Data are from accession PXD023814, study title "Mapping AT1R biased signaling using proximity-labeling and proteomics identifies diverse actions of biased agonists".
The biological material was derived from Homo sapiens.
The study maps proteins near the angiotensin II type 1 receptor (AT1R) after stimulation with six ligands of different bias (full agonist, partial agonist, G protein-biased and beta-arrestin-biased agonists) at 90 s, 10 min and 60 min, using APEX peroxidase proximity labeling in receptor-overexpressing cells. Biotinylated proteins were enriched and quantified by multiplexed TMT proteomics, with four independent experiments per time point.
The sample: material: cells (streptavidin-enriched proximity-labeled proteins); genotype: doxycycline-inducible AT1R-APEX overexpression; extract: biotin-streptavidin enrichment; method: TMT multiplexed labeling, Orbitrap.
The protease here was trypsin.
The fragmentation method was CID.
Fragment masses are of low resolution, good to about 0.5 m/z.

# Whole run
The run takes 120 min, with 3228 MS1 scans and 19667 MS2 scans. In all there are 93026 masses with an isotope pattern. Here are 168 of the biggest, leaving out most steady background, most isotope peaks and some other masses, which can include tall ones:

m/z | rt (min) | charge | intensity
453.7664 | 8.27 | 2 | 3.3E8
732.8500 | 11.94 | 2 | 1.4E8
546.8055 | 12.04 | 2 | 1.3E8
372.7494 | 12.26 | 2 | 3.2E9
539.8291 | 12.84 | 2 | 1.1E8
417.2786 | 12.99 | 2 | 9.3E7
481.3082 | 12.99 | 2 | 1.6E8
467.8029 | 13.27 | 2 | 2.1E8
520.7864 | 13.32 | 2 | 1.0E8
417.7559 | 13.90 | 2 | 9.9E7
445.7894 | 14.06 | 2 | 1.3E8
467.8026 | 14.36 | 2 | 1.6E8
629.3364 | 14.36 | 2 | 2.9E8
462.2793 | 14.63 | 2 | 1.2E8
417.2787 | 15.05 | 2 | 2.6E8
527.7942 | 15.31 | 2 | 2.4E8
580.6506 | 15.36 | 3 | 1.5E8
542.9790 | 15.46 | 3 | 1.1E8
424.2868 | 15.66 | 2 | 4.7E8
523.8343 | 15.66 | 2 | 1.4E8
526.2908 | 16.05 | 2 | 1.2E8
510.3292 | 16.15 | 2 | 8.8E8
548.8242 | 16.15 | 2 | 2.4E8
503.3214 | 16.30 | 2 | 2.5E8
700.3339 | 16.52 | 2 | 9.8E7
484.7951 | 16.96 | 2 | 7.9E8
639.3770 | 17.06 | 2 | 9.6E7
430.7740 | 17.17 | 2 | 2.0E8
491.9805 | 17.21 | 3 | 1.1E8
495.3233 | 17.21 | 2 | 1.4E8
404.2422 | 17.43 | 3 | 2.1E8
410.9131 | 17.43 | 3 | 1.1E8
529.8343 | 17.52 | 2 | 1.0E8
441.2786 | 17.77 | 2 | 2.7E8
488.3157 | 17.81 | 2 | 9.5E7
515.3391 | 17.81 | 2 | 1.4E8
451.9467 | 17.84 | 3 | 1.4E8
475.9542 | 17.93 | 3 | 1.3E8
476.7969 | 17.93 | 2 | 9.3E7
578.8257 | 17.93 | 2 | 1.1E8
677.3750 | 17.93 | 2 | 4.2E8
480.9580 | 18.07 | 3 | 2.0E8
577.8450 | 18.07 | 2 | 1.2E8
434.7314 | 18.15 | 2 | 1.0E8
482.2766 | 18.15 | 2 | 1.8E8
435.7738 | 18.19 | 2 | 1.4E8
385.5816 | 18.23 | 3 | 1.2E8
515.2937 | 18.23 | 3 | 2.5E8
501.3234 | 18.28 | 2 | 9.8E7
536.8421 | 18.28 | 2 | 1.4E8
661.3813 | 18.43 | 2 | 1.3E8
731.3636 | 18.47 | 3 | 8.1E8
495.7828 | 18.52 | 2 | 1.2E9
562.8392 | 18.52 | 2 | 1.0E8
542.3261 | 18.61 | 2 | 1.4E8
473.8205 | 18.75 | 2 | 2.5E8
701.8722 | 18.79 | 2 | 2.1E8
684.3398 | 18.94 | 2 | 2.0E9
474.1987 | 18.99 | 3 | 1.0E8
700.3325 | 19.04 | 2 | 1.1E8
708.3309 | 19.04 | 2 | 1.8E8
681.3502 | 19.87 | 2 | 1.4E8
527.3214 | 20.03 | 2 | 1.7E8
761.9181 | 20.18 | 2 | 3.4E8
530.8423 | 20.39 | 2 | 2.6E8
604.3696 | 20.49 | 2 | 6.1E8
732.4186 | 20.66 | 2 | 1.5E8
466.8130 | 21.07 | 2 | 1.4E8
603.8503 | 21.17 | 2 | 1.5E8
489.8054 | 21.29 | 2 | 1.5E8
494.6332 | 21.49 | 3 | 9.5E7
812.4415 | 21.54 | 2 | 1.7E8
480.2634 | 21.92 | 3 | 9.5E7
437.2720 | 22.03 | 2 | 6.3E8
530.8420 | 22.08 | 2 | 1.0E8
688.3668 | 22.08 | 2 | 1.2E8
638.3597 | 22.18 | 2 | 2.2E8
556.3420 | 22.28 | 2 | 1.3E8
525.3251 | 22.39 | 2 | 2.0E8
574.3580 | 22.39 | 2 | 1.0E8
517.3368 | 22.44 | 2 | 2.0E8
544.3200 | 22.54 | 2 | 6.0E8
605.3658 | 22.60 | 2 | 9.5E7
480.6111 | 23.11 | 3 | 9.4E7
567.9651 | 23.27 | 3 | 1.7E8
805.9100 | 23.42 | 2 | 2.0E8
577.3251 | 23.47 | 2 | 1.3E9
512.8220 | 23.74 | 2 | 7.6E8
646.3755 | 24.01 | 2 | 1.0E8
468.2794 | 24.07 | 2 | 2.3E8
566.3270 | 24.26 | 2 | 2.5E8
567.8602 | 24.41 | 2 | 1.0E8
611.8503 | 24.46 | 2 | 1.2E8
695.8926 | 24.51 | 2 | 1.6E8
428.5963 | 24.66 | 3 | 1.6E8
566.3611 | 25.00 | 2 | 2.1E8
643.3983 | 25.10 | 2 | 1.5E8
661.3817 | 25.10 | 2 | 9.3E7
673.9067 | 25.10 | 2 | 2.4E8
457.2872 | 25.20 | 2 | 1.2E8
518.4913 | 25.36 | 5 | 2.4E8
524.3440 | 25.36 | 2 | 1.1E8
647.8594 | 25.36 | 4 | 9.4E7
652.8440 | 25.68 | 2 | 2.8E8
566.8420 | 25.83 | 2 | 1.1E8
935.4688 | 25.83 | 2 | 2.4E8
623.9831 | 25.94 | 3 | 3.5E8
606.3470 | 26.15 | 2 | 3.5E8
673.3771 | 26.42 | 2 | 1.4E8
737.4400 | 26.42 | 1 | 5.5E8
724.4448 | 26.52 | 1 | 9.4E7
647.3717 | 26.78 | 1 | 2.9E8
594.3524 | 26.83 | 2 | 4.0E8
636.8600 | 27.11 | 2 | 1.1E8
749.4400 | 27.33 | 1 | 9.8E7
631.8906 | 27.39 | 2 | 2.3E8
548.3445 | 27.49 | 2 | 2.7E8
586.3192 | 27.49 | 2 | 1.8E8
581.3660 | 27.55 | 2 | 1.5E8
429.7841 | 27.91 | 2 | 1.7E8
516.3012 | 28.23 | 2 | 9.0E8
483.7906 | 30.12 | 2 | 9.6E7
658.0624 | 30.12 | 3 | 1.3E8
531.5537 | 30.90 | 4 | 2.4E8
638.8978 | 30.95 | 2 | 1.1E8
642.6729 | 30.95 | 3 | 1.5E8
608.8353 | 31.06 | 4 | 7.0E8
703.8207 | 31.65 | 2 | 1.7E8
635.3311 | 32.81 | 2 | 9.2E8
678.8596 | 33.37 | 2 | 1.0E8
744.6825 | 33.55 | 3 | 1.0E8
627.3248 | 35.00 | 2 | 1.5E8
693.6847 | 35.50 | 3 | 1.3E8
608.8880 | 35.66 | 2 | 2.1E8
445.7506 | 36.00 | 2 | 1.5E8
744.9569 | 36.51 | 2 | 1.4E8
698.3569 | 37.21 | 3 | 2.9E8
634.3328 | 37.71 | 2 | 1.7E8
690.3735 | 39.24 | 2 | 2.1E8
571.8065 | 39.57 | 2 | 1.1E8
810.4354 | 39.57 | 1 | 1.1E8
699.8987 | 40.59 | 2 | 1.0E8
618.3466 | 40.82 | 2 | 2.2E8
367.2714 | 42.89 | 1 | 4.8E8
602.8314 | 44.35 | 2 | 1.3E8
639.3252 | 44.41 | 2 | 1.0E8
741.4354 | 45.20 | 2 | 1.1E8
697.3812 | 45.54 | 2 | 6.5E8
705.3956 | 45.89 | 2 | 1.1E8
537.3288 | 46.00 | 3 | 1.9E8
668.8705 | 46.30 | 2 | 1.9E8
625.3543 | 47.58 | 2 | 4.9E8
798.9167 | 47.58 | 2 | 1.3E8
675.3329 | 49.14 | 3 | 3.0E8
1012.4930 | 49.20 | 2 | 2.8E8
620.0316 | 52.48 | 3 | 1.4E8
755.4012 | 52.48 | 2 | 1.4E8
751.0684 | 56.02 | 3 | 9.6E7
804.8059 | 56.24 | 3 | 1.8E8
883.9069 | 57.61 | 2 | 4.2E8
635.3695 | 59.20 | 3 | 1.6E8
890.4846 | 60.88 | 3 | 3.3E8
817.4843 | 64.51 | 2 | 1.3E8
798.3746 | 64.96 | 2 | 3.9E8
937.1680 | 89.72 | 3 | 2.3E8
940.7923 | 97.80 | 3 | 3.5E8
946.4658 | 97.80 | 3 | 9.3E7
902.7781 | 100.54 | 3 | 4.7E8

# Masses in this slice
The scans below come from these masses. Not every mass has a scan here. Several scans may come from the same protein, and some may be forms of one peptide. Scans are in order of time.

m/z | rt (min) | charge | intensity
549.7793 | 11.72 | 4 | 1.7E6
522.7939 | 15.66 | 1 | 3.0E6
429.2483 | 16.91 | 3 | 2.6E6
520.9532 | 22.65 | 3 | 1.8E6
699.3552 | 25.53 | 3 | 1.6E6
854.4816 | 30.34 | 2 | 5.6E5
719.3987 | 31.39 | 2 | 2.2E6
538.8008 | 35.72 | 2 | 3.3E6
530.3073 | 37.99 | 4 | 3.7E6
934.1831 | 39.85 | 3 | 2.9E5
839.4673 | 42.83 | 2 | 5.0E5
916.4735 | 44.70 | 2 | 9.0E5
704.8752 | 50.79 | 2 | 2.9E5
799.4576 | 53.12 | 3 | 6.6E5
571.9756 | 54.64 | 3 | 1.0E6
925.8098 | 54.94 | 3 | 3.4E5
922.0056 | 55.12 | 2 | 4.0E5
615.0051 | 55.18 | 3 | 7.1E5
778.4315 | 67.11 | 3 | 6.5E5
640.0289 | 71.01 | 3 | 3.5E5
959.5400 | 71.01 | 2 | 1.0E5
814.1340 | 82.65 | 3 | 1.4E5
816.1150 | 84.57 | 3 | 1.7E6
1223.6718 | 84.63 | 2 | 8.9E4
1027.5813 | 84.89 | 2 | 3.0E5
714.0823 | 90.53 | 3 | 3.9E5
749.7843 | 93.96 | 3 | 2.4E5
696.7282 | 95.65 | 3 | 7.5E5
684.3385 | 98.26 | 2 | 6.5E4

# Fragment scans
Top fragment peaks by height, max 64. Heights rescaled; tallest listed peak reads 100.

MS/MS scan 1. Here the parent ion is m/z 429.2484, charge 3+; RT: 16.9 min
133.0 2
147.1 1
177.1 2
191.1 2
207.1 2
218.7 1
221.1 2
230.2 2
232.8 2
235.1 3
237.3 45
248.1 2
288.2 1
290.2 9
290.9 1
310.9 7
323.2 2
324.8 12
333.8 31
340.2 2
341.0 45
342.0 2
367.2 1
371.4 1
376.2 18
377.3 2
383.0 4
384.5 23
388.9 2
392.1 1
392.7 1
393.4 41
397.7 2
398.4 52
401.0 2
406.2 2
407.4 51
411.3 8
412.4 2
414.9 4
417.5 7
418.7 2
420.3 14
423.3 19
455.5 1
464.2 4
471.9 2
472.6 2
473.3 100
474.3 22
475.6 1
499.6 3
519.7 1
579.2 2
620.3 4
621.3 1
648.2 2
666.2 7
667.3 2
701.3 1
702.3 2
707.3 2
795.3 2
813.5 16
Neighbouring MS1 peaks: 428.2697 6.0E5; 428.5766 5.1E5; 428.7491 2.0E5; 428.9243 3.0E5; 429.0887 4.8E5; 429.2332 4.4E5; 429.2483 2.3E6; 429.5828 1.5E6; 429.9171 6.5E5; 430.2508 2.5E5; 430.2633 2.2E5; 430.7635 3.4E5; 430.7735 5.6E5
Proposed peptides:
1. [+229.1629]-PHDSFPK[+229.1629], very likely
Peak annotations: 376.2: y1 +K[+229.1629] | 473.3: y2 +P | 237.3: y2++ | 620.3: y3 +F | 310.9: y3++ | 707.3: y4 +S | 464.2: b2 +[+229.1629]-PH | 579.2: b3 +D | 290.2: b3++ | 666.2: b4 +S | 333.8: b4++ | 813.5: b5 +F | 407.4: b5++ | 324.8: b4-H2O++ | 398.4: b5-H2O++ | 423.3: precursor-H2O+++ | 377.3: y1 13C | 474.3: y2 13C | 621.3: y3 13C | 667.3: b4 13C

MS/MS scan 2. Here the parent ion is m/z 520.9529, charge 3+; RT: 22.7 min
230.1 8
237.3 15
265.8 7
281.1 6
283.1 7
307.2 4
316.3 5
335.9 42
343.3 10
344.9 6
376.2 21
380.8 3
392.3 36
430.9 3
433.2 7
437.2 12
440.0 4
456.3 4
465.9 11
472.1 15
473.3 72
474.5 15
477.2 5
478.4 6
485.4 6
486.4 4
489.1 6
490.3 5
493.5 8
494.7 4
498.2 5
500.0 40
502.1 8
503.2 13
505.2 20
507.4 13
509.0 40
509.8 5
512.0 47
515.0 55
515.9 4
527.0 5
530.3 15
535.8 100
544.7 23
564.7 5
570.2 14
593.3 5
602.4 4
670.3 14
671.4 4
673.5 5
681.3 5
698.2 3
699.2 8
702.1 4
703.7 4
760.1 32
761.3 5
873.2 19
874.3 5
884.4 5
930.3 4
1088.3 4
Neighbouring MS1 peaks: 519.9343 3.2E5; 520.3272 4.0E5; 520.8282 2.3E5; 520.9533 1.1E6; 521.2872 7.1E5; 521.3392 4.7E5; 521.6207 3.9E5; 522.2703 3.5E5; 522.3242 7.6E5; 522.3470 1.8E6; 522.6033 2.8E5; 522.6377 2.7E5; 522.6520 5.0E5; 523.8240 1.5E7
Proposed peptides:
1. [+229.1629]-PGC[+57.0215]TDLGTGPK[+229.1629], near certain
Peak annotations: 376.2: y1 +K[+229.1629] | 473.3: y2 +P | 237.3: y2++ | 530.3: y3 +G | 265.8: y3++ | 316.3: y4++ +T | 344.9: y5++ +G | 509.0: y8++ +TDL | 760.1: b5 | 380.8: b5++ | 873.2: b6 +L | 437.2: b6++ | 930.3: b7 +G | 465.9: b7++ | 1088.3: b9 +TG | 544.7: b9++ | 593.3: b10++ +P | 670.3: y5-H2O | 335.9: y5-H2O++ | 392.3: y6-H2O++ | 507.4: b8-H2O++ | 535.8: b9-H2O++ | 515.0: precursor-H2O+++ | 671.4: y5-H2O 13C | 761.3: b5 13C | 874.3: b6 13C

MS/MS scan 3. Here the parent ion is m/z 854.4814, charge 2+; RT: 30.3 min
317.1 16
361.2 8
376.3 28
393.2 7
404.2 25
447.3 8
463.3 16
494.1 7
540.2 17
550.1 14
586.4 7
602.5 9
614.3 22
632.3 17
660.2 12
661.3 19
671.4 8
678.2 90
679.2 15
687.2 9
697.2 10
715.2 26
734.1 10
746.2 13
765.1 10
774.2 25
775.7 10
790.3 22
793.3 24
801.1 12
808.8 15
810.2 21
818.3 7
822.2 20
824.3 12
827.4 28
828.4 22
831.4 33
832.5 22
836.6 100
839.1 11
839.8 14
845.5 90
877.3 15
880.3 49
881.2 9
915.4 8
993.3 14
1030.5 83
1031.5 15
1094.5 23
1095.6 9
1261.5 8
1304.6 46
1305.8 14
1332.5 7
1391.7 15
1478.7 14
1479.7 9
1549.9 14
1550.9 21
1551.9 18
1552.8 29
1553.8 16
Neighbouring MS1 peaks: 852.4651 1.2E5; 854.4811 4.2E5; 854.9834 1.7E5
Proposed peptides:
1. [+229.1629]-SSPLTLSDQSSK[+229.1629], near certain
Peak annotations: 376.3: y1 +K[+229.1629] | 463.3: y2 +S | 550.1: y3 +S | 678.2: y4 +Q | 793.3: y5 +D | 880.3: y6 +S | 1094.5: y8 +TL | 1304.6: y10 +PL | 1391.7: y11 +S | 317.1: b1 +[+229.1629]-S | 404.2: b2 +S | 614.3: b4 +PL | 915.4: b7 +TLS | 1030.5: b8 +D | 1332.5: b11 +QSS | 661.3: y4-NH3 | 586.4: a4 | 687.2: a5 or y11-H2O++ | 845.5: precursor-H2O++ | 679.2: y4 13C | 881.2: y6 13C | 1031.5: b8 13C | 1095.6: y8 13C | 1305.8: y10 13C

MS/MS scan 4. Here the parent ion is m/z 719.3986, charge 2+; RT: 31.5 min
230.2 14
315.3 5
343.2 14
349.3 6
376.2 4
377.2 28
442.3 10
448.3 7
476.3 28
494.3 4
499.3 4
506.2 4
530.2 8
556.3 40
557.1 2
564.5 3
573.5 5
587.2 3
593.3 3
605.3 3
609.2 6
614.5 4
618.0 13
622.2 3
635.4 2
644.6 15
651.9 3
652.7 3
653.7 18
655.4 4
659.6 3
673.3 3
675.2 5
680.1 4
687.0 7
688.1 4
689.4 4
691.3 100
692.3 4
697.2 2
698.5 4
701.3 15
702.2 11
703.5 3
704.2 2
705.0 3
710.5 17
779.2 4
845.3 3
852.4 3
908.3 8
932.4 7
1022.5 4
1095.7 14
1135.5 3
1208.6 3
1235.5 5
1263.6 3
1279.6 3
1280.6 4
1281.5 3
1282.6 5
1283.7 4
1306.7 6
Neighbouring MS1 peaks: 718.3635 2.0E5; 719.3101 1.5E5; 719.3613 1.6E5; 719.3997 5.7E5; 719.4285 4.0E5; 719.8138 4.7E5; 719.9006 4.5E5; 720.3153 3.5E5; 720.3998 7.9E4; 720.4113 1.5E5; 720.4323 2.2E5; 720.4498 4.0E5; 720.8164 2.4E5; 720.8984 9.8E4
Proposed peptides:
1. [+229.1629]-LYSSVENIQR, very likely
Peak annotations: 530.2: y4 | 932.4: y8 | 343.2: b1 +[+229.1629]-L | 506.2: b2 +Y | 593.3: b3 +S | 908.3: b6 +SVE | 1022.5: b7 +N | 1135.5: b8 +I | 1263.6: b9 +Q | 315.3: a1 | 710.5: precursor-H2O++

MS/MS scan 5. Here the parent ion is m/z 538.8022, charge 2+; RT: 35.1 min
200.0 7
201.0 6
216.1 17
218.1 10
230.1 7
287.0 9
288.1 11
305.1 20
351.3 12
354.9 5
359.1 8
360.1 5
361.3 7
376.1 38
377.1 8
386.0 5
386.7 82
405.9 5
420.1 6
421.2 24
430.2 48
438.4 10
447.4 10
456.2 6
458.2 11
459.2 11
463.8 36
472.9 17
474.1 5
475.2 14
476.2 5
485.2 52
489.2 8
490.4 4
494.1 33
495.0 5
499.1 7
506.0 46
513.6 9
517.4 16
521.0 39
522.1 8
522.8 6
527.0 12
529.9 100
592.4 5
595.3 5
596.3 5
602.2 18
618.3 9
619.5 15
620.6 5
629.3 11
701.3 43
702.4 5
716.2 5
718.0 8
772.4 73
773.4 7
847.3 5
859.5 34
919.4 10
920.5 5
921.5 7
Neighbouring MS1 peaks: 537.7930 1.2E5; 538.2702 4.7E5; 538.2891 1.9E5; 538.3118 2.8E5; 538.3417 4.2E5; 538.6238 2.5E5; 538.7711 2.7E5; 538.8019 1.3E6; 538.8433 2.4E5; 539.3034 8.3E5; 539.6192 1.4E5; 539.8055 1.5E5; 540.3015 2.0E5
Proposed peptides:
1. [+229.1629]-MLQVASQA, near certain
Peak annotations: 218.1: y2 +QA | 305.1: y3 +S | 376.1: y4 +A | 475.2: y5 +V | 361.3: b1 +[+229.1629]-M | 474.1: b2 +L | 602.2: b3 +Q | 701.3: b4 +V | 772.4: b5 +A | 859.5: b6 +S | 200.0: y2-H2O | 287.0: y3-H2O | 288.1: y3-NH3 | 359.1: y4-NH3 | 458.2: y5-NH3 | 456.2: b2-H2O | 529.9: precursor-H2O++ | 377.1: y4 13C | 476.2: y5 13C | 702.4: b4 13C | 773.4: b5 13C

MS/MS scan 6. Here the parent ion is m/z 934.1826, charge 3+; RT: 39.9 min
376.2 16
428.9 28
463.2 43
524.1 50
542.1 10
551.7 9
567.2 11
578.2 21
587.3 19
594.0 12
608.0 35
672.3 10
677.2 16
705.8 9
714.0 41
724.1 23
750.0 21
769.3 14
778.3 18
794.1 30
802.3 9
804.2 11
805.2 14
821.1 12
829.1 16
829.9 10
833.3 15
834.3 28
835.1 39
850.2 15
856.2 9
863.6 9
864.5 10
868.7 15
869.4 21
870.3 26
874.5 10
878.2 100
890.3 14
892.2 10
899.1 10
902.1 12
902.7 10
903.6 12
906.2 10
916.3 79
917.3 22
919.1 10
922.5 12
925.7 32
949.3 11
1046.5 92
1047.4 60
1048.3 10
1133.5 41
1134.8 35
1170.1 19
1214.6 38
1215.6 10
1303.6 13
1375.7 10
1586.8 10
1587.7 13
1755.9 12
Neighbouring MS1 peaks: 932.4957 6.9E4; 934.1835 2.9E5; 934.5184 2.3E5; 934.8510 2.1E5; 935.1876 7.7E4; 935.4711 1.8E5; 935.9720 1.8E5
Proposed peptides:
1. [+229.1629]-K[+229.1629]PGDASSLPDAGLSPGSQVDSK[+229.1629], near certain
Peak annotations: 376.2: y1 +K[+229.1629] | 463.2: y2 +S | 578.2: y3 +D | 677.2: y4 +V | 949.3: y7 +GSQ | 1046.5: y8 +P | 1133.5: y9 +S | 1303.6: y11 +GL | 1586.8: y14 +PDA | 794.1: y14++ | 587.3: b1 +[+229.1629]-K[+229.1629] | 428.9: b4++ +PGD | 1214.6: b8 | 608.0: b8++ | 714.0: b10++ +PD | 778.3: b12++ +AG | 834.3: b13++ +L | 878.2: b14++ +S | 1170.1: b20++ | 874.5: y6-H2O | 769.3: b12-NH3++ or b12-H2O++ | 869.4: b14-NH3++ or b14-H2O++ | 1047.4: y8 13C | 1215.6: b8 13C

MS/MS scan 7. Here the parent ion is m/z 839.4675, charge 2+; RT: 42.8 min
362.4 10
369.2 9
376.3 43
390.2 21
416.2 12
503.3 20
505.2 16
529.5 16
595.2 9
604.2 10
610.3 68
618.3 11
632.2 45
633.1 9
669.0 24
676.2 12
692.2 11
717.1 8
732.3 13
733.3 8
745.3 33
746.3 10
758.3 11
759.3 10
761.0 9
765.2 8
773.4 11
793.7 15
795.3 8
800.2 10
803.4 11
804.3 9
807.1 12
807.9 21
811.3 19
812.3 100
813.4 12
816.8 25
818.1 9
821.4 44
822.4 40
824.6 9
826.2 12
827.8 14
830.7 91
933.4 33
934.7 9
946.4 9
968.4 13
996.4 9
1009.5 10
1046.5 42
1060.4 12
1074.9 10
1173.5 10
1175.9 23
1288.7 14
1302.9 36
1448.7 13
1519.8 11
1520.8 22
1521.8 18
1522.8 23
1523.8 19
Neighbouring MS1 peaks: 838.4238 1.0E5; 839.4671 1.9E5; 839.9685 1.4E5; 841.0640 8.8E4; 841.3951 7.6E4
Proposed peptides:
1. [+229.1629]-C[+57.0215]LELSNNLEK[+229.1629], near certain
Peak annotations: 376.3: y1 +K[+229.1629] | 505.2: y2 +E | 618.3: y3 +L | 732.3: y4 +N | 933.4: y6 +SN | 1046.5: y7 +L | 1288.7: y9 +LE | 390.2: b1 +[+229.1629]-C[+57.0215] | 503.3: b2 +L | 632.2: b3 +E | 745.3: b4 +L | 946.4: b6 +SN | 1060.4: b7 +N | 1173.5: b8 +L | 604.2: a3 | 830.7: precursor-H2O++ | 633.1: b3 13C | 746.3: b4 13C

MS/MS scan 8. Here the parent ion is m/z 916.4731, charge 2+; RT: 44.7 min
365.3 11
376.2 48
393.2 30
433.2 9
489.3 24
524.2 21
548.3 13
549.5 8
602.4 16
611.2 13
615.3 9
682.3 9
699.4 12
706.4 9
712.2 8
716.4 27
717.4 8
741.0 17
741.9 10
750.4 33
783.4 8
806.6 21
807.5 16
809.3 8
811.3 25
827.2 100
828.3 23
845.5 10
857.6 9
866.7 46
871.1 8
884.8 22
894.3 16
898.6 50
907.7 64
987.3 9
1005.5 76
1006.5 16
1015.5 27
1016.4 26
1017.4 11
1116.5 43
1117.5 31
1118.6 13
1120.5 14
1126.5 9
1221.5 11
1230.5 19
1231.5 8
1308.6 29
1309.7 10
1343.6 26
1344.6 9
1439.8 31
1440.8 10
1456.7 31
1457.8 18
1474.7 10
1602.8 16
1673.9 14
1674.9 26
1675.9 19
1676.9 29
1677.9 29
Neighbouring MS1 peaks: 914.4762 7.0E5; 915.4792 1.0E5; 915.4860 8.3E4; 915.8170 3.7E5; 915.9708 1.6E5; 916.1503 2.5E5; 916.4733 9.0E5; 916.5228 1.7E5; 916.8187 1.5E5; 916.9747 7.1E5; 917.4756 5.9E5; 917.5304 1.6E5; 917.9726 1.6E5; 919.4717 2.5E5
Proposed peptides:
1. [+229.1629]-YMSTDC[+57.0215]ENLLK[+229.1629], near certain
Peak annotations: 376.2: y1 +K[+229.1629] | 489.3: y2 +L | 602.4: y3 +L | 716.4: y4 +N | 845.5: y5 +E | 1005.5: y6 +C[+57.0215] | 1120.5: y7 +D | 1221.5: y8 +T | 1308.6: y9 +S | 1439.8: y10 +M | 393.2: b1 +[+229.1629]-Y | 524.2: b2 +M | 611.2: b3 +S | 712.2: b4 +T | 827.2: b5 +D | 987.3: b6 +C[+57.0215] | 1116.5: b7 +E | 1230.5: b8 +N | 1343.6: b9 +L | 1456.7: b10 +L | 699.4: y4-NH3 | 809.3: b5-H2O | 365.3: a1 | 907.7: precursor-H2O++ | 717.4: y4 13C | 828.3: b5 13C | 1006.5: y6 13C | 1117.5: b7 13C | 1231.5: b8 13C | 1309.7: y9 13C | 1344.6: b9 13C | 1440.8: y10 13C | 1457.8: b10 13C

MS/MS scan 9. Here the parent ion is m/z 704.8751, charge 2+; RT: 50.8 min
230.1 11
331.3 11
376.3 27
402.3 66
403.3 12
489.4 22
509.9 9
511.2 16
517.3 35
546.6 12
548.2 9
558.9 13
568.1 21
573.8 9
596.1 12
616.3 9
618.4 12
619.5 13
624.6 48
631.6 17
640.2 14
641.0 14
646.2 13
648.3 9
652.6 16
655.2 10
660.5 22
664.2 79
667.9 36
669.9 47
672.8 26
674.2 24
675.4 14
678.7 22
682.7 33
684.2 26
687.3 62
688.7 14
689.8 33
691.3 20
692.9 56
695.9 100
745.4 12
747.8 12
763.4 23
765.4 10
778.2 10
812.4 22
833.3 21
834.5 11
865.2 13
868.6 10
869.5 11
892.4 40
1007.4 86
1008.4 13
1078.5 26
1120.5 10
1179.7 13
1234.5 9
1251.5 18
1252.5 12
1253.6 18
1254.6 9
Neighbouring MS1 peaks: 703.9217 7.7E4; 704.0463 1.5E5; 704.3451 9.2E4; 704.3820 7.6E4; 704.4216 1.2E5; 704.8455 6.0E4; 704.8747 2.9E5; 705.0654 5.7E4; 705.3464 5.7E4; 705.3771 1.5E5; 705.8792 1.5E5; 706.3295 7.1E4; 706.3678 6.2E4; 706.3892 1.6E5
Proposed peptides:
1. [+229.1629]-TWFVEDINR, near certain
Peak annotations: 402.3: y3 +INR | 646.2: y5 +ED | 892.4: y7 +FV | 1078.5: y8 +W | 331.3: b1 +[+229.1629]-T | 664.2: b3 +WF | 763.4: b4 +V | 1007.4: b6 +ED | 1120.5: b7 +I | 1234.5: b8 +N | 489.4: a2 | 517.3: y4 or b2 | 745.4: y6 or b4-H2O | 695.9: precursor-H2O++ | 403.3: y3 13C | 1008.4: b6 13C

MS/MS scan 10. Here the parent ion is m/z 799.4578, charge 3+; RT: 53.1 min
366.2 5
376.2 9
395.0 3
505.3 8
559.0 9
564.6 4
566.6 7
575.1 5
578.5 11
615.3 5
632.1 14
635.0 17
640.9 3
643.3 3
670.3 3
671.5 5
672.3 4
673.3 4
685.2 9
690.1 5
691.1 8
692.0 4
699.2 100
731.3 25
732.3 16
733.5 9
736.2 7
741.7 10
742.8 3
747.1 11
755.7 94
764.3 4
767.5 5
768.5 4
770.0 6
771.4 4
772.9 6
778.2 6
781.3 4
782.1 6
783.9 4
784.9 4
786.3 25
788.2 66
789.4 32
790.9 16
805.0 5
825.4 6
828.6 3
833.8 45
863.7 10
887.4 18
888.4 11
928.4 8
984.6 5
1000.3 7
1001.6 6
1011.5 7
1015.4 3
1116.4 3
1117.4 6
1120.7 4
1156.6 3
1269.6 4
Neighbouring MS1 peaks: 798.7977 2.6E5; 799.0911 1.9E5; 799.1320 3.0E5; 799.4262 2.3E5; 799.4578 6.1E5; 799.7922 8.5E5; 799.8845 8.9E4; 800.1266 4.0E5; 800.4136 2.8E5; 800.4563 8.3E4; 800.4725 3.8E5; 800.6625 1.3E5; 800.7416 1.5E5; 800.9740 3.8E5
Proposed peptides:
1. [+229.1629]-RELAENGGVLQLVGPEEK[+229.1629], near certain
Peak annotations: 376.2: y1 +K[+229.1629] | 505.3: y2 +E | 731.3: y4 +PE | 788.2: y5 +G | 887.4: y6 +V | 1000.3: y7 +L | 578.5: b9++ | 635.0: b10++ +L | 755.7: b12++ +QL | 805.0: b13++ +V | 833.8: b14++ +G | 732.3: y4 13C | 789.4: y5 13C | 888.4: y6 13C

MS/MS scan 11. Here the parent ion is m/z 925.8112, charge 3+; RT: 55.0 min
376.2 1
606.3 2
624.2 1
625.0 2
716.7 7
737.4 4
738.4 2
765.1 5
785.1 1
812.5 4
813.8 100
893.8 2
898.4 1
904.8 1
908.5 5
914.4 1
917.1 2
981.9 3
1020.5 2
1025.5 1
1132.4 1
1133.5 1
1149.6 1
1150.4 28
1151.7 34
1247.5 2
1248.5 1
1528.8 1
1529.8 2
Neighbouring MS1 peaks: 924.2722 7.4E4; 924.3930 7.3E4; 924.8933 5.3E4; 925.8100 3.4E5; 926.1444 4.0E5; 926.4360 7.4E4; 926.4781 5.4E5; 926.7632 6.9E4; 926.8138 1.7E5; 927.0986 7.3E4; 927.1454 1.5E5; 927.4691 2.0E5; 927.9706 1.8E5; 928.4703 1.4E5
Proposed peptides:
1. [+229.1629]-NVYMPTSQPPPPPYYPPEDK[+229.1629], very likely
Peak annotations: 716.7: y10++ | 765.1: y11++ +P | 813.8: y12++ +P | 606.3: b3 +[+229.1629]-NVY | 737.4: b4 +M | 1150.4: b8 | 981.9: b15++ | 738.4: b4 13C

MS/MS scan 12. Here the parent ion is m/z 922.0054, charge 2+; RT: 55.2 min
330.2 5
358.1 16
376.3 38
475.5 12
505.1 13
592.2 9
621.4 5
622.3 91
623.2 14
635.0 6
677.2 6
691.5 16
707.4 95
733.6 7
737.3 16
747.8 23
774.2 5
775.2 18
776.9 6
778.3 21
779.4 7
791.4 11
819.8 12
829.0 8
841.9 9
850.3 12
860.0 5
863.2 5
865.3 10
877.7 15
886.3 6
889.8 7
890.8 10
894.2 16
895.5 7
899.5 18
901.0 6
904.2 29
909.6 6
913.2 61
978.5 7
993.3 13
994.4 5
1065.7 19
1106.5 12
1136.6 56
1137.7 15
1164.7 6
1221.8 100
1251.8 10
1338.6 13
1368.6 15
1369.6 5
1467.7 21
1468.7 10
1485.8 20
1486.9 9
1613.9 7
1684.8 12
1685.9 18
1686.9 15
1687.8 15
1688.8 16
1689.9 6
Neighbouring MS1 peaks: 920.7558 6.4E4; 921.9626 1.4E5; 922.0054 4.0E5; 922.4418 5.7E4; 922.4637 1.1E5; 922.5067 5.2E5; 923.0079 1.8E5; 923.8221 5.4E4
Proposed peptides:
1. [+229.1629]-QFSDASQLDFVK[+229.1629], near certain
Peak annotations: 376.3: y1 +K[+229.1629] | 475.5: y2 +V | 622.3: y3 +F | 737.3: y4 +D | 850.3: y5 +L | 978.5: y6 +Q | 1065.7: y7 +S | 1136.6: y8 +A | 1251.8: y9 +D | 1338.6: y10 +S | 1485.8: y11 +F | 358.1: b1 +[+229.1629]-Q | 505.1: b2 +F | 592.2: b3 +S | 707.4: b4 +D | 778.3: b5 +A | 865.3: b6 +S | 993.3: b7 +Q | 1106.5: b8 +L | 1221.8: b9 +D | 1368.6: b10 +F | 1467.7: b11 +V | 330.2: a1 | 913.2: precursor-H2O++ | 623.2: y3 13C | 779.4: b5 13C | 994.4: b7 13C | 1137.7: y8 13C | 1369.6: b10 13C | 1468.7: b11 13C | 1486.9: y11 13C

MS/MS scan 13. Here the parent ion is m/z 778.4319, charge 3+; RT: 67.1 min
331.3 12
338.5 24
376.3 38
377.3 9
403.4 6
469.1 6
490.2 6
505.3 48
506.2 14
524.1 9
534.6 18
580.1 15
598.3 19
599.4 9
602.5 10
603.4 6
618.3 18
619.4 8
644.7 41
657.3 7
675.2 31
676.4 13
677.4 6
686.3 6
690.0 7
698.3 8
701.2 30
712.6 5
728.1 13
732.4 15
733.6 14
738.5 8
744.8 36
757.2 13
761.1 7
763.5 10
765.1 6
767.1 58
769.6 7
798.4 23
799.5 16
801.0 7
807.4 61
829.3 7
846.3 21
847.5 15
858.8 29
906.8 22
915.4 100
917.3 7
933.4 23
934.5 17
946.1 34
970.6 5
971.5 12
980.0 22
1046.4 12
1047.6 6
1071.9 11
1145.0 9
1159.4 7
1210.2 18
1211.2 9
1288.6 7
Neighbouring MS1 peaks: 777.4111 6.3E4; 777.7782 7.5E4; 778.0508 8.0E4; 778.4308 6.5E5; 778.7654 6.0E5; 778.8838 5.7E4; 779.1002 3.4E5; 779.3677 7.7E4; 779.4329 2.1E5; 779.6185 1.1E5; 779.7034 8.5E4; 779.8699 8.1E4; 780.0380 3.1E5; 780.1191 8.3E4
Relative to scan 7, this peptide measures about 655.35 Da heavier. Recurring here: that scan's y1, y2, y3, y4, y6, y7 and y9.
Proposed peptides:
1. [+229.1629]-TPAVSISC[+57.0215]LELSNNLEK[+229.1629], near certain
Peak annotations: 376.3: y1 +K[+229.1629] | 505.3: y2 +E | 618.3: y3 +L | 732.4: y4 +N | 846.3: y5 +N | 933.4: y6 +S | 1046.4: y7 +L | 1288.6: y9 +LE | 331.3: b1 +[+229.1629]-T | 598.3: b4 +PAV | 798.4: b6 +SI | 701.2: b11++ | 744.8: b12++ +S | 858.8: b14++ +NN | 980.0: b16++ +LE | 829.3: y5-NH3 | 970.6: b16-H2O++ | 644.7: y9++ or b10++ | 915.4: b15++ or y6-H2O | 377.3: y1 13C | 506.2: y2 13C | 599.4: b4 13C | 619.4: y3 13C | 934.5: y6 13C | 1047.6: y7 13C

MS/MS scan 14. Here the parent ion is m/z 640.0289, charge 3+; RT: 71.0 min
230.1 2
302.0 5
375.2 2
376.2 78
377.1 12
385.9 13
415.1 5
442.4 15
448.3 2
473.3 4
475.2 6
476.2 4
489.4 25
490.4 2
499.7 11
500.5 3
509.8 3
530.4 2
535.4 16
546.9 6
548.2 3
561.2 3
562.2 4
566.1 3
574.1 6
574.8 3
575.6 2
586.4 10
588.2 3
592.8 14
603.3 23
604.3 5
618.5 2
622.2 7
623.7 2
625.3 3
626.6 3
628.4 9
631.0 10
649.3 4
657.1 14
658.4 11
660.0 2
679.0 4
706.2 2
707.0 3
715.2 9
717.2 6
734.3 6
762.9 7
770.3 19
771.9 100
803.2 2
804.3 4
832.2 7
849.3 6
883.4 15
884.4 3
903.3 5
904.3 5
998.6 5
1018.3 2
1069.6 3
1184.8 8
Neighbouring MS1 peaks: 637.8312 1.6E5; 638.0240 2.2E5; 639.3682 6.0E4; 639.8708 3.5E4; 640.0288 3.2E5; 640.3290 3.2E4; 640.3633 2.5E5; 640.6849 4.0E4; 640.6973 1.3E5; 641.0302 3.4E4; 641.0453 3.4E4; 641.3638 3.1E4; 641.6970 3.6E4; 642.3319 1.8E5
Proposed peptides:
1. [+229.1629]-AENLLLDADMNIK[+229.1629], near certain
Peak annotations: 376.2: y1 +K[+229.1629] | 489.4: y2 +I | 603.3: y3 +N | 734.3: y4 +M | 849.3: y5 +D | 631.0: y9++ | 657.1: b4 | 770.3: b5 +L | 385.9: b5++ | 883.4: b6 +L | 442.4: b6++ | 998.6: b7 +D | 499.7: b7++ | 1069.6: b8 +A | 535.4: b8++ | 592.8: b9++ +D | 658.4: b10++ +M | 715.2: b11++ +N | 771.9: b12++ +I | 586.4: y3-NH3 | 377.1: y1 13C | 490.4: y2 13C | 604.3: y3 13C | 884.4: b6 13C

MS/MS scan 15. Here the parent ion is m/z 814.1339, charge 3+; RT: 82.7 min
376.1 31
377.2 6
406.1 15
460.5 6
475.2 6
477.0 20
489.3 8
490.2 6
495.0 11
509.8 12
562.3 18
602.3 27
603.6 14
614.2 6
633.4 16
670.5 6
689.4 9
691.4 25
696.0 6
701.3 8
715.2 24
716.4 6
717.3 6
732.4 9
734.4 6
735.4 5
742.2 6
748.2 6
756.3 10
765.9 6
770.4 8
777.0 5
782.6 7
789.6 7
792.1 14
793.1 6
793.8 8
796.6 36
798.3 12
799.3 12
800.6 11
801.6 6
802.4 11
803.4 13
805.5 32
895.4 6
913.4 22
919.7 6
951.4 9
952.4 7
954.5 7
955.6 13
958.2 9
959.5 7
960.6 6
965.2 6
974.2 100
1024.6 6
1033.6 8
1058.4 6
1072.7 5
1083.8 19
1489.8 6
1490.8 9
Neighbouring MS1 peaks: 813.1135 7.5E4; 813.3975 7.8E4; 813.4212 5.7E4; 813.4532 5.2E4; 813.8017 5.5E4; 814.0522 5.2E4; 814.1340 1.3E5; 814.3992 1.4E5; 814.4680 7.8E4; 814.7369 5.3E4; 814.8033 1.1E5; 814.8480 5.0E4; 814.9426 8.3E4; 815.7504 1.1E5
Proposed peptides:
1. [+229.1629]-QELGVSDVLGYVHPDLLK[+229.1629], very likely
Peak annotations: 376.1: y1 +K[+229.1629] | 489.3: y2 +L | 602.3: y3 +L | 717.3: y4 +D | 951.4: y6 +HP | 742.2: y11++ | 495.0: y11+++ | 562.3: y13+++ +SD | 756.3: b5 | 958.2: b7 +SD | 696.0: b11++ | 1489.8: b12 +V | 377.2: y1 13C

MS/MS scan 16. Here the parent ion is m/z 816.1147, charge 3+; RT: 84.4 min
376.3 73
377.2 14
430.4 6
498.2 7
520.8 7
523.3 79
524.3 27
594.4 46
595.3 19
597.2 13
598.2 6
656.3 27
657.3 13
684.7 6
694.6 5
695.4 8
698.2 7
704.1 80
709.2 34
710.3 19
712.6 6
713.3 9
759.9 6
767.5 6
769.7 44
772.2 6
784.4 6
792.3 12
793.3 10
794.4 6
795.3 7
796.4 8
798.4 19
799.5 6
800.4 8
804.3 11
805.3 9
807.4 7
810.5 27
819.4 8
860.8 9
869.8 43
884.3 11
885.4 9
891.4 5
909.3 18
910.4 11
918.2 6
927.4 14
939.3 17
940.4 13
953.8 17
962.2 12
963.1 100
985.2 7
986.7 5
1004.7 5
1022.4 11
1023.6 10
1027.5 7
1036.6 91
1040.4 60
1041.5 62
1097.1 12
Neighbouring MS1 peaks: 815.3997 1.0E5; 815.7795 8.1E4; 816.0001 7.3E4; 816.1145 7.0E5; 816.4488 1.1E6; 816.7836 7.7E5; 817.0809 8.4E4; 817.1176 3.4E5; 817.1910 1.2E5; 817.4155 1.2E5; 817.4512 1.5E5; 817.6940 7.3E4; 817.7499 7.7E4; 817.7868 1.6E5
Proposed peptides:
1. [+229.1629]-LSPEPWTPETGLVTDAFK[+229.1629], near certain
Peak annotations: 376.3: y1 +K[+229.1629] | 523.3: y2 +F | 594.4: y3 +A | 709.2: y4 +D | 810.5: y5 +T | 909.3: y6 +V | 704.1: y11++ | 430.4: b2 +[+229.1629]-LS | 656.3: b4 +PE | 939.3: b6 +PW | 1040.4: b7 +T | 713.3: b11++ | 769.7: b12++ +L | 869.8: b14++ +VT | 927.4: b15++ +D | 1004.7: y7-H2O | 1022.4: y7 or b7-H2O | 377.2: y1 13C | 524.3: y2 13C | 595.3: y3 13C | 657.3: b4 13C | 710.3: y4 13C | 910.4: y6 13C | 940.4: b6 13C

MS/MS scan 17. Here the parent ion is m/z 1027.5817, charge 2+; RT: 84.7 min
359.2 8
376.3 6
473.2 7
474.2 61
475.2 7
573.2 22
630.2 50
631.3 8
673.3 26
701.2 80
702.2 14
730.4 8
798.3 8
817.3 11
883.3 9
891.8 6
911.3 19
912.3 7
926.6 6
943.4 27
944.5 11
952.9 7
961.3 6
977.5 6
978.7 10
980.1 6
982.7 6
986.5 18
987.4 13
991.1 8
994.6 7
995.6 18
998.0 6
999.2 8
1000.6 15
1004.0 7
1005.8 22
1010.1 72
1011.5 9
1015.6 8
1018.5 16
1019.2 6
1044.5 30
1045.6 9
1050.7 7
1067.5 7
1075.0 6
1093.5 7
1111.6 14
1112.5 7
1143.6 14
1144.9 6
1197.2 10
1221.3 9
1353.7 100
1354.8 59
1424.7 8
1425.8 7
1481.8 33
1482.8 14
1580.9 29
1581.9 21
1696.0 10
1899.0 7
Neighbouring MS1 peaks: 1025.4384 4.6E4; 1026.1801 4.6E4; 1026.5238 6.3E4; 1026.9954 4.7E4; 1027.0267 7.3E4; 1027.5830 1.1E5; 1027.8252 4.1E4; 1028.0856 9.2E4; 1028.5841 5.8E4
Proposed peptides:
1. [+229.1629]-EDVGAPLVTPSLLQMVR, near certain
Peak annotations: 943.4: y8 | 1044.5: y9 +T | 1143.6: y10 +V | 1353.7: y12 +PL | 1424.7: y13 +A | 1481.8: y14 +G | 1580.9: y15 +V | 1696.0: y16 +D | 359.2: b1 +[+229.1629]-E | 474.2: b2 +D | 573.2: b3 +V | 630.2: b4 +G | 701.2: b5 +A | 798.3: b6 +P | 911.3: b7 +L | 1111.6: b9 +VT | 926.6: y8-NH3 | 1093.5: b9-H2O | 673.3: a5 | 883.3: a7 | 1018.5: precursor-H2O++ | 475.2: b2 13C | 631.3: b4 13C | 702.2: b5 13C | 912.3: b7 13C | 944.5: y8 13C | 1045.6: y9 13C | 1112.5: b9 13C | 1354.8: y12 13C | 1425.8: y13 13C | 1482.8: y14 13C | 1581.9: y15 13C

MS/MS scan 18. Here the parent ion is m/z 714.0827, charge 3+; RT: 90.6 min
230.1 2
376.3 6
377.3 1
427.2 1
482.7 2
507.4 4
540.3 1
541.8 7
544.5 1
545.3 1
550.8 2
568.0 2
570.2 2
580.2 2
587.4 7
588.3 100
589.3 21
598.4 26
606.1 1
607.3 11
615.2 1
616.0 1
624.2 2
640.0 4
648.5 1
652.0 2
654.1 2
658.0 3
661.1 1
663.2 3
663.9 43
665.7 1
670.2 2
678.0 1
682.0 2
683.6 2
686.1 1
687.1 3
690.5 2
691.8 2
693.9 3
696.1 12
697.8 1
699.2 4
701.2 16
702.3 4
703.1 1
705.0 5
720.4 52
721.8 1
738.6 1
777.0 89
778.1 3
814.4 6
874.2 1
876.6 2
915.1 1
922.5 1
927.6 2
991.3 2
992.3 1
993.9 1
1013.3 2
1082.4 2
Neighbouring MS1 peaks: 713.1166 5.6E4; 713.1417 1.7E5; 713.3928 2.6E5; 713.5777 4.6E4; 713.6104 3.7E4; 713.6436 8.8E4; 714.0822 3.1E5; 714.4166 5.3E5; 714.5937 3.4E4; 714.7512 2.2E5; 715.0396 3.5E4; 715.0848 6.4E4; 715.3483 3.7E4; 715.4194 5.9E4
Proposed peptides:
1. [+229.1629]-DPPDPYVSLLLLPDK[+229.1629], near certain
Peak annotations: 376.3: y1 +K[+229.1629] | 588.3: y3 +PD | 701.2: y4 +L | 814.4: y5 +L | 927.6: y6 +L | 1013.3: b7 | 507.4: b7++ | 550.8: b8++ +S | 607.3: b9++ +L | 663.9: b10++ +L | 720.4: b11++ +L | 777.0: b12++ +L | 541.8: b8-H2O++ | 598.4: b9-H2O++ | 377.3: y1 13C | 589.3: y3 13C | 702.3: y4 13C

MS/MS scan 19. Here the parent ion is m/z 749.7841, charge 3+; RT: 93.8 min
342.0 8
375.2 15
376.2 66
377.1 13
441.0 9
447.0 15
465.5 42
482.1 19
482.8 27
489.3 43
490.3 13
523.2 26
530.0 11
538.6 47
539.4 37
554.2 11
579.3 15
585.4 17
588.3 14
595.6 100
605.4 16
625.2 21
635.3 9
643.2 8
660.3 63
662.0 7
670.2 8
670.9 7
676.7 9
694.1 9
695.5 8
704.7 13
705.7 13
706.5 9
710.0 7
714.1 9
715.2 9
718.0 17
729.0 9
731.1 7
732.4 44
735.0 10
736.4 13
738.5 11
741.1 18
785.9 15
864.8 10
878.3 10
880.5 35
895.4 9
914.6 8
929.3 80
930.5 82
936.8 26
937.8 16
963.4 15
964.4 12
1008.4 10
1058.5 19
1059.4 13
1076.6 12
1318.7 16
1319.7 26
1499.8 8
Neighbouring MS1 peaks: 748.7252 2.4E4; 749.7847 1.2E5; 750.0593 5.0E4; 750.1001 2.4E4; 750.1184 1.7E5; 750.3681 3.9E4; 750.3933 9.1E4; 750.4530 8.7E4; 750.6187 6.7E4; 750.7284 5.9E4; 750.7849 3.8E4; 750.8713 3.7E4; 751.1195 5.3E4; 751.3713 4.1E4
Proposed peptides:
1. [+229.1629]-PQGIPVAALLEPDEVLK[+229.1629], near certain
Peak annotations: 376.2: y1 +K[+229.1629] | 489.3: y2 +L | 588.3: y3 +V | 929.3: y6 +PDE | 1058.5: y7 +E | 643.2: y9++ +LL | 714.1: y11++ +AA | 625.2: b4 | 963.4: b8 | 482.8: b8++ | 1076.6: b9 +L | 538.6: b9++ | 595.6: b10++ +L | 1318.7: b11 +E | 660.3: b11++ | 880.5: b15++ | 530.0: y7++ or b9-H2O++ | 377.1: y1 13C | 490.3: y2 13C | 964.4: b8 13C | 1059.4: y7 13C

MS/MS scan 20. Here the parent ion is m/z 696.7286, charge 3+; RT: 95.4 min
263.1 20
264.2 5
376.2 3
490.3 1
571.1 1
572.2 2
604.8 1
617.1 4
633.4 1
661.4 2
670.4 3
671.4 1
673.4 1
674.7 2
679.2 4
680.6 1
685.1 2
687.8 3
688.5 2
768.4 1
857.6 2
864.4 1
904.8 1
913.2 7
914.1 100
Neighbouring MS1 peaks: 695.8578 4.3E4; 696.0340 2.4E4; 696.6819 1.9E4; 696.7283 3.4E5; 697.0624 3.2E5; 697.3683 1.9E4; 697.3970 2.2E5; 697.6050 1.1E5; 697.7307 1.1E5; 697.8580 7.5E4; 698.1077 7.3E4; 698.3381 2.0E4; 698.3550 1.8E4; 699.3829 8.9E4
Proposed peptides:
1. [+229.1629]-LVEVPNDGGPLGIHVVPF, very likely
Peak annotations: 263.1: y2 +PF | 670.4: b4 | 671.4: b4 13C

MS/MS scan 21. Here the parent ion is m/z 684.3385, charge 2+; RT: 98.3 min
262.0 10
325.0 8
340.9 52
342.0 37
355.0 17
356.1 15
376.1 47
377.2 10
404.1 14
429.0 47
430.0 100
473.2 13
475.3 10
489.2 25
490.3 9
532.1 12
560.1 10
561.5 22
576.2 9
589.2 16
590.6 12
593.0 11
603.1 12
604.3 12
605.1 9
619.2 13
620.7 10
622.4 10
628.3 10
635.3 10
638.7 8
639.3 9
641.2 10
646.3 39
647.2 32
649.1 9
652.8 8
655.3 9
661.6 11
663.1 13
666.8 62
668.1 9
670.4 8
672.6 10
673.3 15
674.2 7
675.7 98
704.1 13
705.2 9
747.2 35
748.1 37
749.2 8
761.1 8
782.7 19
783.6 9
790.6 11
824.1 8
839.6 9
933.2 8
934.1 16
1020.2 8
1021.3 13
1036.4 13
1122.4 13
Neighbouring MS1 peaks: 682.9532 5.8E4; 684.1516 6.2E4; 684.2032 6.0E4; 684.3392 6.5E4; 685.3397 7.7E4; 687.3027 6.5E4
Proposed peptides: unknown

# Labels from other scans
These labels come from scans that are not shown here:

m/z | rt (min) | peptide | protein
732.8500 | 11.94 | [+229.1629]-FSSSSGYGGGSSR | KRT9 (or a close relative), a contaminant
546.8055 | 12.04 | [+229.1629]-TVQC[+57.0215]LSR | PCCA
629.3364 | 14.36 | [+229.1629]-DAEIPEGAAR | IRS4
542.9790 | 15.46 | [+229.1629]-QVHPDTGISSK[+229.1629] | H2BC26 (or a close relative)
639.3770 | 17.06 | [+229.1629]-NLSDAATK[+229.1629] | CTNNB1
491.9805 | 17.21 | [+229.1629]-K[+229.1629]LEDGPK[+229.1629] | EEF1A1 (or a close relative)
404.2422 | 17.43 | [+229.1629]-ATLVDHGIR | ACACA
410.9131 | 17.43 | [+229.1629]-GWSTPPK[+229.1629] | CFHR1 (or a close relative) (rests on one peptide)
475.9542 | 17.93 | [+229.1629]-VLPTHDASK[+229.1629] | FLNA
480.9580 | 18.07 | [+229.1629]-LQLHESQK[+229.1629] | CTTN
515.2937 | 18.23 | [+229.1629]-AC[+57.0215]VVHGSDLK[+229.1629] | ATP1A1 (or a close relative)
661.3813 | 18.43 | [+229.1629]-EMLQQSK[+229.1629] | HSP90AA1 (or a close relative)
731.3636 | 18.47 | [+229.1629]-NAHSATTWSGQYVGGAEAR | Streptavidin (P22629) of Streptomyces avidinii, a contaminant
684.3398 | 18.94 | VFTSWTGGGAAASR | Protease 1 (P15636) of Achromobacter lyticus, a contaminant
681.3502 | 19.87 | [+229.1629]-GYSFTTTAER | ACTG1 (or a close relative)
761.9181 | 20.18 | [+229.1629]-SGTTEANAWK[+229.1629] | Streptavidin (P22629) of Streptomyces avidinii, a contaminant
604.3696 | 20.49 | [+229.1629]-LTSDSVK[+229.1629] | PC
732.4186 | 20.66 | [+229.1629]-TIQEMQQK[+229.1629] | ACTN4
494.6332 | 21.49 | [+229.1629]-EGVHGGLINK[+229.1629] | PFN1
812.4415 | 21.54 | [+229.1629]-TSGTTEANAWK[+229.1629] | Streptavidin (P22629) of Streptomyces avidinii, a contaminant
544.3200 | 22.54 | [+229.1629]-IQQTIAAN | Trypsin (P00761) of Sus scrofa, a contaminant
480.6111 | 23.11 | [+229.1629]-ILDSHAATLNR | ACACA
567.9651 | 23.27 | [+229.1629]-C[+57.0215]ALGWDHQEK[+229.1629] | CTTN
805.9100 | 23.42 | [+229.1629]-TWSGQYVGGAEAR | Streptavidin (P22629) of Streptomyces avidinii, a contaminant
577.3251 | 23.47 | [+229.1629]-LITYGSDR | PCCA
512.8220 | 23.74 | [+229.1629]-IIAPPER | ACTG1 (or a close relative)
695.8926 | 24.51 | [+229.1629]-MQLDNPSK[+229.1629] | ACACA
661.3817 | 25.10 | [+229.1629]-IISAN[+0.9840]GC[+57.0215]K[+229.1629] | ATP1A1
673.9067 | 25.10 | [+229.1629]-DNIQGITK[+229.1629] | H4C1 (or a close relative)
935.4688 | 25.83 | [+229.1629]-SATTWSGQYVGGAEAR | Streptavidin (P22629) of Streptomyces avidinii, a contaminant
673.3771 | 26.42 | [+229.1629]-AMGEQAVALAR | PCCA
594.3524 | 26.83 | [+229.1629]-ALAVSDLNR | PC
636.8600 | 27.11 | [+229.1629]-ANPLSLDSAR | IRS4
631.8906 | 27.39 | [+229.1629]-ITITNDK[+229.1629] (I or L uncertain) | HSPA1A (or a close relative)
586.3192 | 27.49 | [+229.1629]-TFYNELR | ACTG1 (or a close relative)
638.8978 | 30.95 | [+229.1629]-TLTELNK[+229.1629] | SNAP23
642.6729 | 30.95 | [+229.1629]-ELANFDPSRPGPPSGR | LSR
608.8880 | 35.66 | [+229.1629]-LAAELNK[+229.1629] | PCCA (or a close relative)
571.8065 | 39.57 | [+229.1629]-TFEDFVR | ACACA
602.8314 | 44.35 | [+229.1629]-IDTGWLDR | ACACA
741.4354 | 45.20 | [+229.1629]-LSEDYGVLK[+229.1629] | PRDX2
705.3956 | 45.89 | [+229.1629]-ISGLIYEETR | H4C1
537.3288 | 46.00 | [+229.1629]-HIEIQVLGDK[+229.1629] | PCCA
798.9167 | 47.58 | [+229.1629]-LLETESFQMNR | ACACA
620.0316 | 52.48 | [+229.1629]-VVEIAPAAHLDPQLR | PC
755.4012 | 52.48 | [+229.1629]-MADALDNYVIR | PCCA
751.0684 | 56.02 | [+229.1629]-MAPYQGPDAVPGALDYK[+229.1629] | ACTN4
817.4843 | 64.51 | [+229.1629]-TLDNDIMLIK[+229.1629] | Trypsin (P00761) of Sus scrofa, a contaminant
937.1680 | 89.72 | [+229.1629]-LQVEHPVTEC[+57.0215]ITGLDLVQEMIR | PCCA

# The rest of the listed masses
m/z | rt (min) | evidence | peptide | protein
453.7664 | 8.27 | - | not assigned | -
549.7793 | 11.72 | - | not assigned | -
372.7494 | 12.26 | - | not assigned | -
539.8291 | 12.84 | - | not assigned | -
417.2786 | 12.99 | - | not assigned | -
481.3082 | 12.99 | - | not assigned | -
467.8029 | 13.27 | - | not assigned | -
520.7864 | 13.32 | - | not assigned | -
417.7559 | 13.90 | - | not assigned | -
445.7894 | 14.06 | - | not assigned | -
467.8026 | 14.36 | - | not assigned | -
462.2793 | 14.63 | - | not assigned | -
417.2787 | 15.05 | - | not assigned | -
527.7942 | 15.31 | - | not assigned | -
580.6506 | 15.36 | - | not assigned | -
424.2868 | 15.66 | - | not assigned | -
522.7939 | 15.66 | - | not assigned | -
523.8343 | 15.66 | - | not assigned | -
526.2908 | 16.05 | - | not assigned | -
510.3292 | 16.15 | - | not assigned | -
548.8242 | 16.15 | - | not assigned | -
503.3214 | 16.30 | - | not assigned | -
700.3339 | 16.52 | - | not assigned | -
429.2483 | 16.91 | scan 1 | [+229.1629]-PHDSFPK[+229.1629] | NHSL3
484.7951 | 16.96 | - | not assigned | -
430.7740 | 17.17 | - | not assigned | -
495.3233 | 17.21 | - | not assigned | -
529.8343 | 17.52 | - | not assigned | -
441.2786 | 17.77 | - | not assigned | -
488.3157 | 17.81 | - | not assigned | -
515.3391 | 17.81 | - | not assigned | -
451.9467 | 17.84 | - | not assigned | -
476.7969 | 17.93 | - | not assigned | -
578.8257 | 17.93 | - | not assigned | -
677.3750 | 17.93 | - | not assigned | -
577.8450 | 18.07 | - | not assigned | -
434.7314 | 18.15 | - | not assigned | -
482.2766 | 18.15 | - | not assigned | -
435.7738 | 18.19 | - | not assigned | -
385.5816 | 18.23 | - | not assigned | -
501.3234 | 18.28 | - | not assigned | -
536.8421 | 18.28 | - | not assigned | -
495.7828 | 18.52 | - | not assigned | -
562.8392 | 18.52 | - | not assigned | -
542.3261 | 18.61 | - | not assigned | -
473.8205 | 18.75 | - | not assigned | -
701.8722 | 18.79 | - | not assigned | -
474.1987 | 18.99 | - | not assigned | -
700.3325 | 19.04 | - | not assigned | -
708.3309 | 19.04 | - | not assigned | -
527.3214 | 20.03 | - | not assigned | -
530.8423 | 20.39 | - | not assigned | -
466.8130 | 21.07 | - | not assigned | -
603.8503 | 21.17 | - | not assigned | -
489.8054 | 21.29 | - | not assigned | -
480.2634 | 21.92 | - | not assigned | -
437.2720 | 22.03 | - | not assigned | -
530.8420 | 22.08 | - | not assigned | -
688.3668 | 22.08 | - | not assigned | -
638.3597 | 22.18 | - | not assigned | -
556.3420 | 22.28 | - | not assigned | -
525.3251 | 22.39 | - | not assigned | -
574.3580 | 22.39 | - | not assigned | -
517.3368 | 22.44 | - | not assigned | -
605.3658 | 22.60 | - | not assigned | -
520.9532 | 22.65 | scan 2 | [+229.1629]-PGC[+57.0215]TDLGTGPK[+229.1629] | LIMD1
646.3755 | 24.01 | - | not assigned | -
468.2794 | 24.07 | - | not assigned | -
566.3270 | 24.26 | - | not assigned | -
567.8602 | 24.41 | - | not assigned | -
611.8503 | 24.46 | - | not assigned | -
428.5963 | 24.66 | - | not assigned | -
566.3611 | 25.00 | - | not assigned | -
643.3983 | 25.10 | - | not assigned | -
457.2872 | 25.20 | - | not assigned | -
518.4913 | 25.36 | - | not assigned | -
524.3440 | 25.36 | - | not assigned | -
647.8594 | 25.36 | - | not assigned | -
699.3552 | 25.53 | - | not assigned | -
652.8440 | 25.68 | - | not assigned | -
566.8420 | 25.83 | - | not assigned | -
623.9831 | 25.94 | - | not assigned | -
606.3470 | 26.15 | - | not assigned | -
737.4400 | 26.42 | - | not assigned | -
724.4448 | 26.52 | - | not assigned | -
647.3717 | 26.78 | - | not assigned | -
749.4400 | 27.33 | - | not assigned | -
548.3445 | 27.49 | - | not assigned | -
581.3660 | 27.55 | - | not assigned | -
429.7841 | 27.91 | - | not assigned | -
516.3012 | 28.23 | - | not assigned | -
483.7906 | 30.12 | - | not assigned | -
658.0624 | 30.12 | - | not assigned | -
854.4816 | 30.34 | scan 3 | [+229.1629]-SSPLTLSDQSSK[+229.1629] | ACSL4
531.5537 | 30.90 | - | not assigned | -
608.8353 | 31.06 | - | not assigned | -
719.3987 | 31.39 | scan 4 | [+229.1629]-LYSSVENIQR | JUP
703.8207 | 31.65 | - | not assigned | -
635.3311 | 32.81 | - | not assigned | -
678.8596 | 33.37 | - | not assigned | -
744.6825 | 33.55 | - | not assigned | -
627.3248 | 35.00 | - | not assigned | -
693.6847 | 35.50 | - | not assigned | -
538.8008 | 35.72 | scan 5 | [+229.1629]-MLQVASQA | WBP2
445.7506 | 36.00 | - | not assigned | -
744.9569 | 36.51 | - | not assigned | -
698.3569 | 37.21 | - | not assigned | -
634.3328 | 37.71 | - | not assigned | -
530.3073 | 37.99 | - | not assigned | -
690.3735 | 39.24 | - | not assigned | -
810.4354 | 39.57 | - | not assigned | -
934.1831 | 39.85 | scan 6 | [+229.1629]-K[+229.1629]PGDASSLPDAGLSPGSQVDSK[+229.1629] | MYO9B
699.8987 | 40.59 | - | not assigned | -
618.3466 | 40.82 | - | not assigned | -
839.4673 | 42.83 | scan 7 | [+229.1629]-C[+57.0215]LELSNNLEK[+229.1629] | SLC30A1
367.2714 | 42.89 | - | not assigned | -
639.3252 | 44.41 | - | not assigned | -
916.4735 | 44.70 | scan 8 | [+229.1629]-YMSTDC[+57.0215]ENLLK[+229.1629] | MARK2 (or a close relative)
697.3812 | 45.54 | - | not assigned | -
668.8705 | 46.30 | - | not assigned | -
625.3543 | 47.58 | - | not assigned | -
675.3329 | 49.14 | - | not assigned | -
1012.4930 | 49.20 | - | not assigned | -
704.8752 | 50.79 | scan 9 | [+229.1629]-TWFVEDINR | PIK3R3
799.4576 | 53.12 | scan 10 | [+229.1629]-RELAENGGVLQLVGPEEK[+229.1629] | NHSL3
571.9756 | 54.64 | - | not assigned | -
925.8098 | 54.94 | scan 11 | [+229.1629]-NVYMPTSQPPPPPYYPPEDK[+229.1629] | WBP2
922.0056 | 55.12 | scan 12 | [+229.1629]-QFSDASQLDFVK[+229.1629] | PARD3
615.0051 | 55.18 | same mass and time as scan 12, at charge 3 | [+229.1629]-QFSDASQLDFVK[+229.1629] | PARD3
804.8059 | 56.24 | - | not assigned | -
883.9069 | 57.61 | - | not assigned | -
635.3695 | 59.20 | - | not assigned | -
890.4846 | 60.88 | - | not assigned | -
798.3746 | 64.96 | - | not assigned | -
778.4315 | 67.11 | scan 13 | [+229.1629]-TPAVSISC[+57.0215]LELSNNLEK[+229.1629] | SLC30A1
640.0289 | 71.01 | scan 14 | [+229.1629]-AENLLLDADMNIK[+229.1629] | MARK2 (or a close relative)
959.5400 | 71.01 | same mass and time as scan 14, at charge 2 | [+229.1629]-AENLLLDADMNIK[+229.1629] | MARK2 (or a close relative)
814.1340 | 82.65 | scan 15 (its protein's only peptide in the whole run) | [+229.1629]-QELGVSDVLGYVHPDLLK[+229.1629] | TMEM127 (rests on one peptide)
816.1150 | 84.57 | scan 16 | [+229.1629]-LSPEPWTPETGLVTDAFK[+229.1629] | ACSL4 (or a close relative)
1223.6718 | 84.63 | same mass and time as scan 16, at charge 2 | [+229.1629]-LSPEPWTPETGLVTDAFK[+229.1629] | ACSL4 (or a close relative)
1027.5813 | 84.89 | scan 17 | [+229.1629]-EDVGAPLVTPSLLQMVR | NHSL3
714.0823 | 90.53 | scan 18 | [+229.1629]-DPPDPYVSLLLLPDK[+229.1629] | ESYT1
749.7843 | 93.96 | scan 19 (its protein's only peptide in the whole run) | [+229.1629]-PQGIPVAALLEPDEVLK[+229.1629] | GEMIN4 (rests on one peptide)
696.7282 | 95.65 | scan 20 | [+229.1629]-LVEVPNDGGPLGIHVVPF | PARD3
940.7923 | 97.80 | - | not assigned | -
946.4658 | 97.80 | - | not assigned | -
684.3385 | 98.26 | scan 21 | not assigned | -
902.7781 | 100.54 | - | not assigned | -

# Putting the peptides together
- Scans 1, 10 and 17: 3 peptides of NHS-like protein 3 (NHSL3, Q9P206). These scans cover residues 142-148, 813-829 and 1005-1022 of its 1035 residues.
- Scans 3 and 16: 2 peptides of Long-chain-fatty-acid--CoA ligase 4 (ACSL4, O60488). These scans cover residues 343-354 and 673-690 of its 711 residues. 1 of the peptides could also come from a close relative.
- Scans 5 and 11: 2 peptides of WW domain-binding protein 2 (WBP2, Q969T9). These scans cover residues 126-133 and 239-258 of its 261 residues.
- Scans 7 and 13: 2 peptides of Proton-coupled zinc antiporter SLC30A1 (SLC30A1, Q9Y6M5). These scans cover residues 462-478 of its 507 residues.
- Scans 8 and 14: 2 peptides of Serine/threonine-protein kinase MARK2 (MARK2, Q7KZI7). These scans cover residues 178-190 and 272-282 of its 788 residues. Each could also come from a close relative.
- Scans 12 and 20: 2 peptides of Partitioning defective 3 homolog (PARD3, Q8TEW0). These scans cover residues 274-291 and 835-846 of its 1356 residues.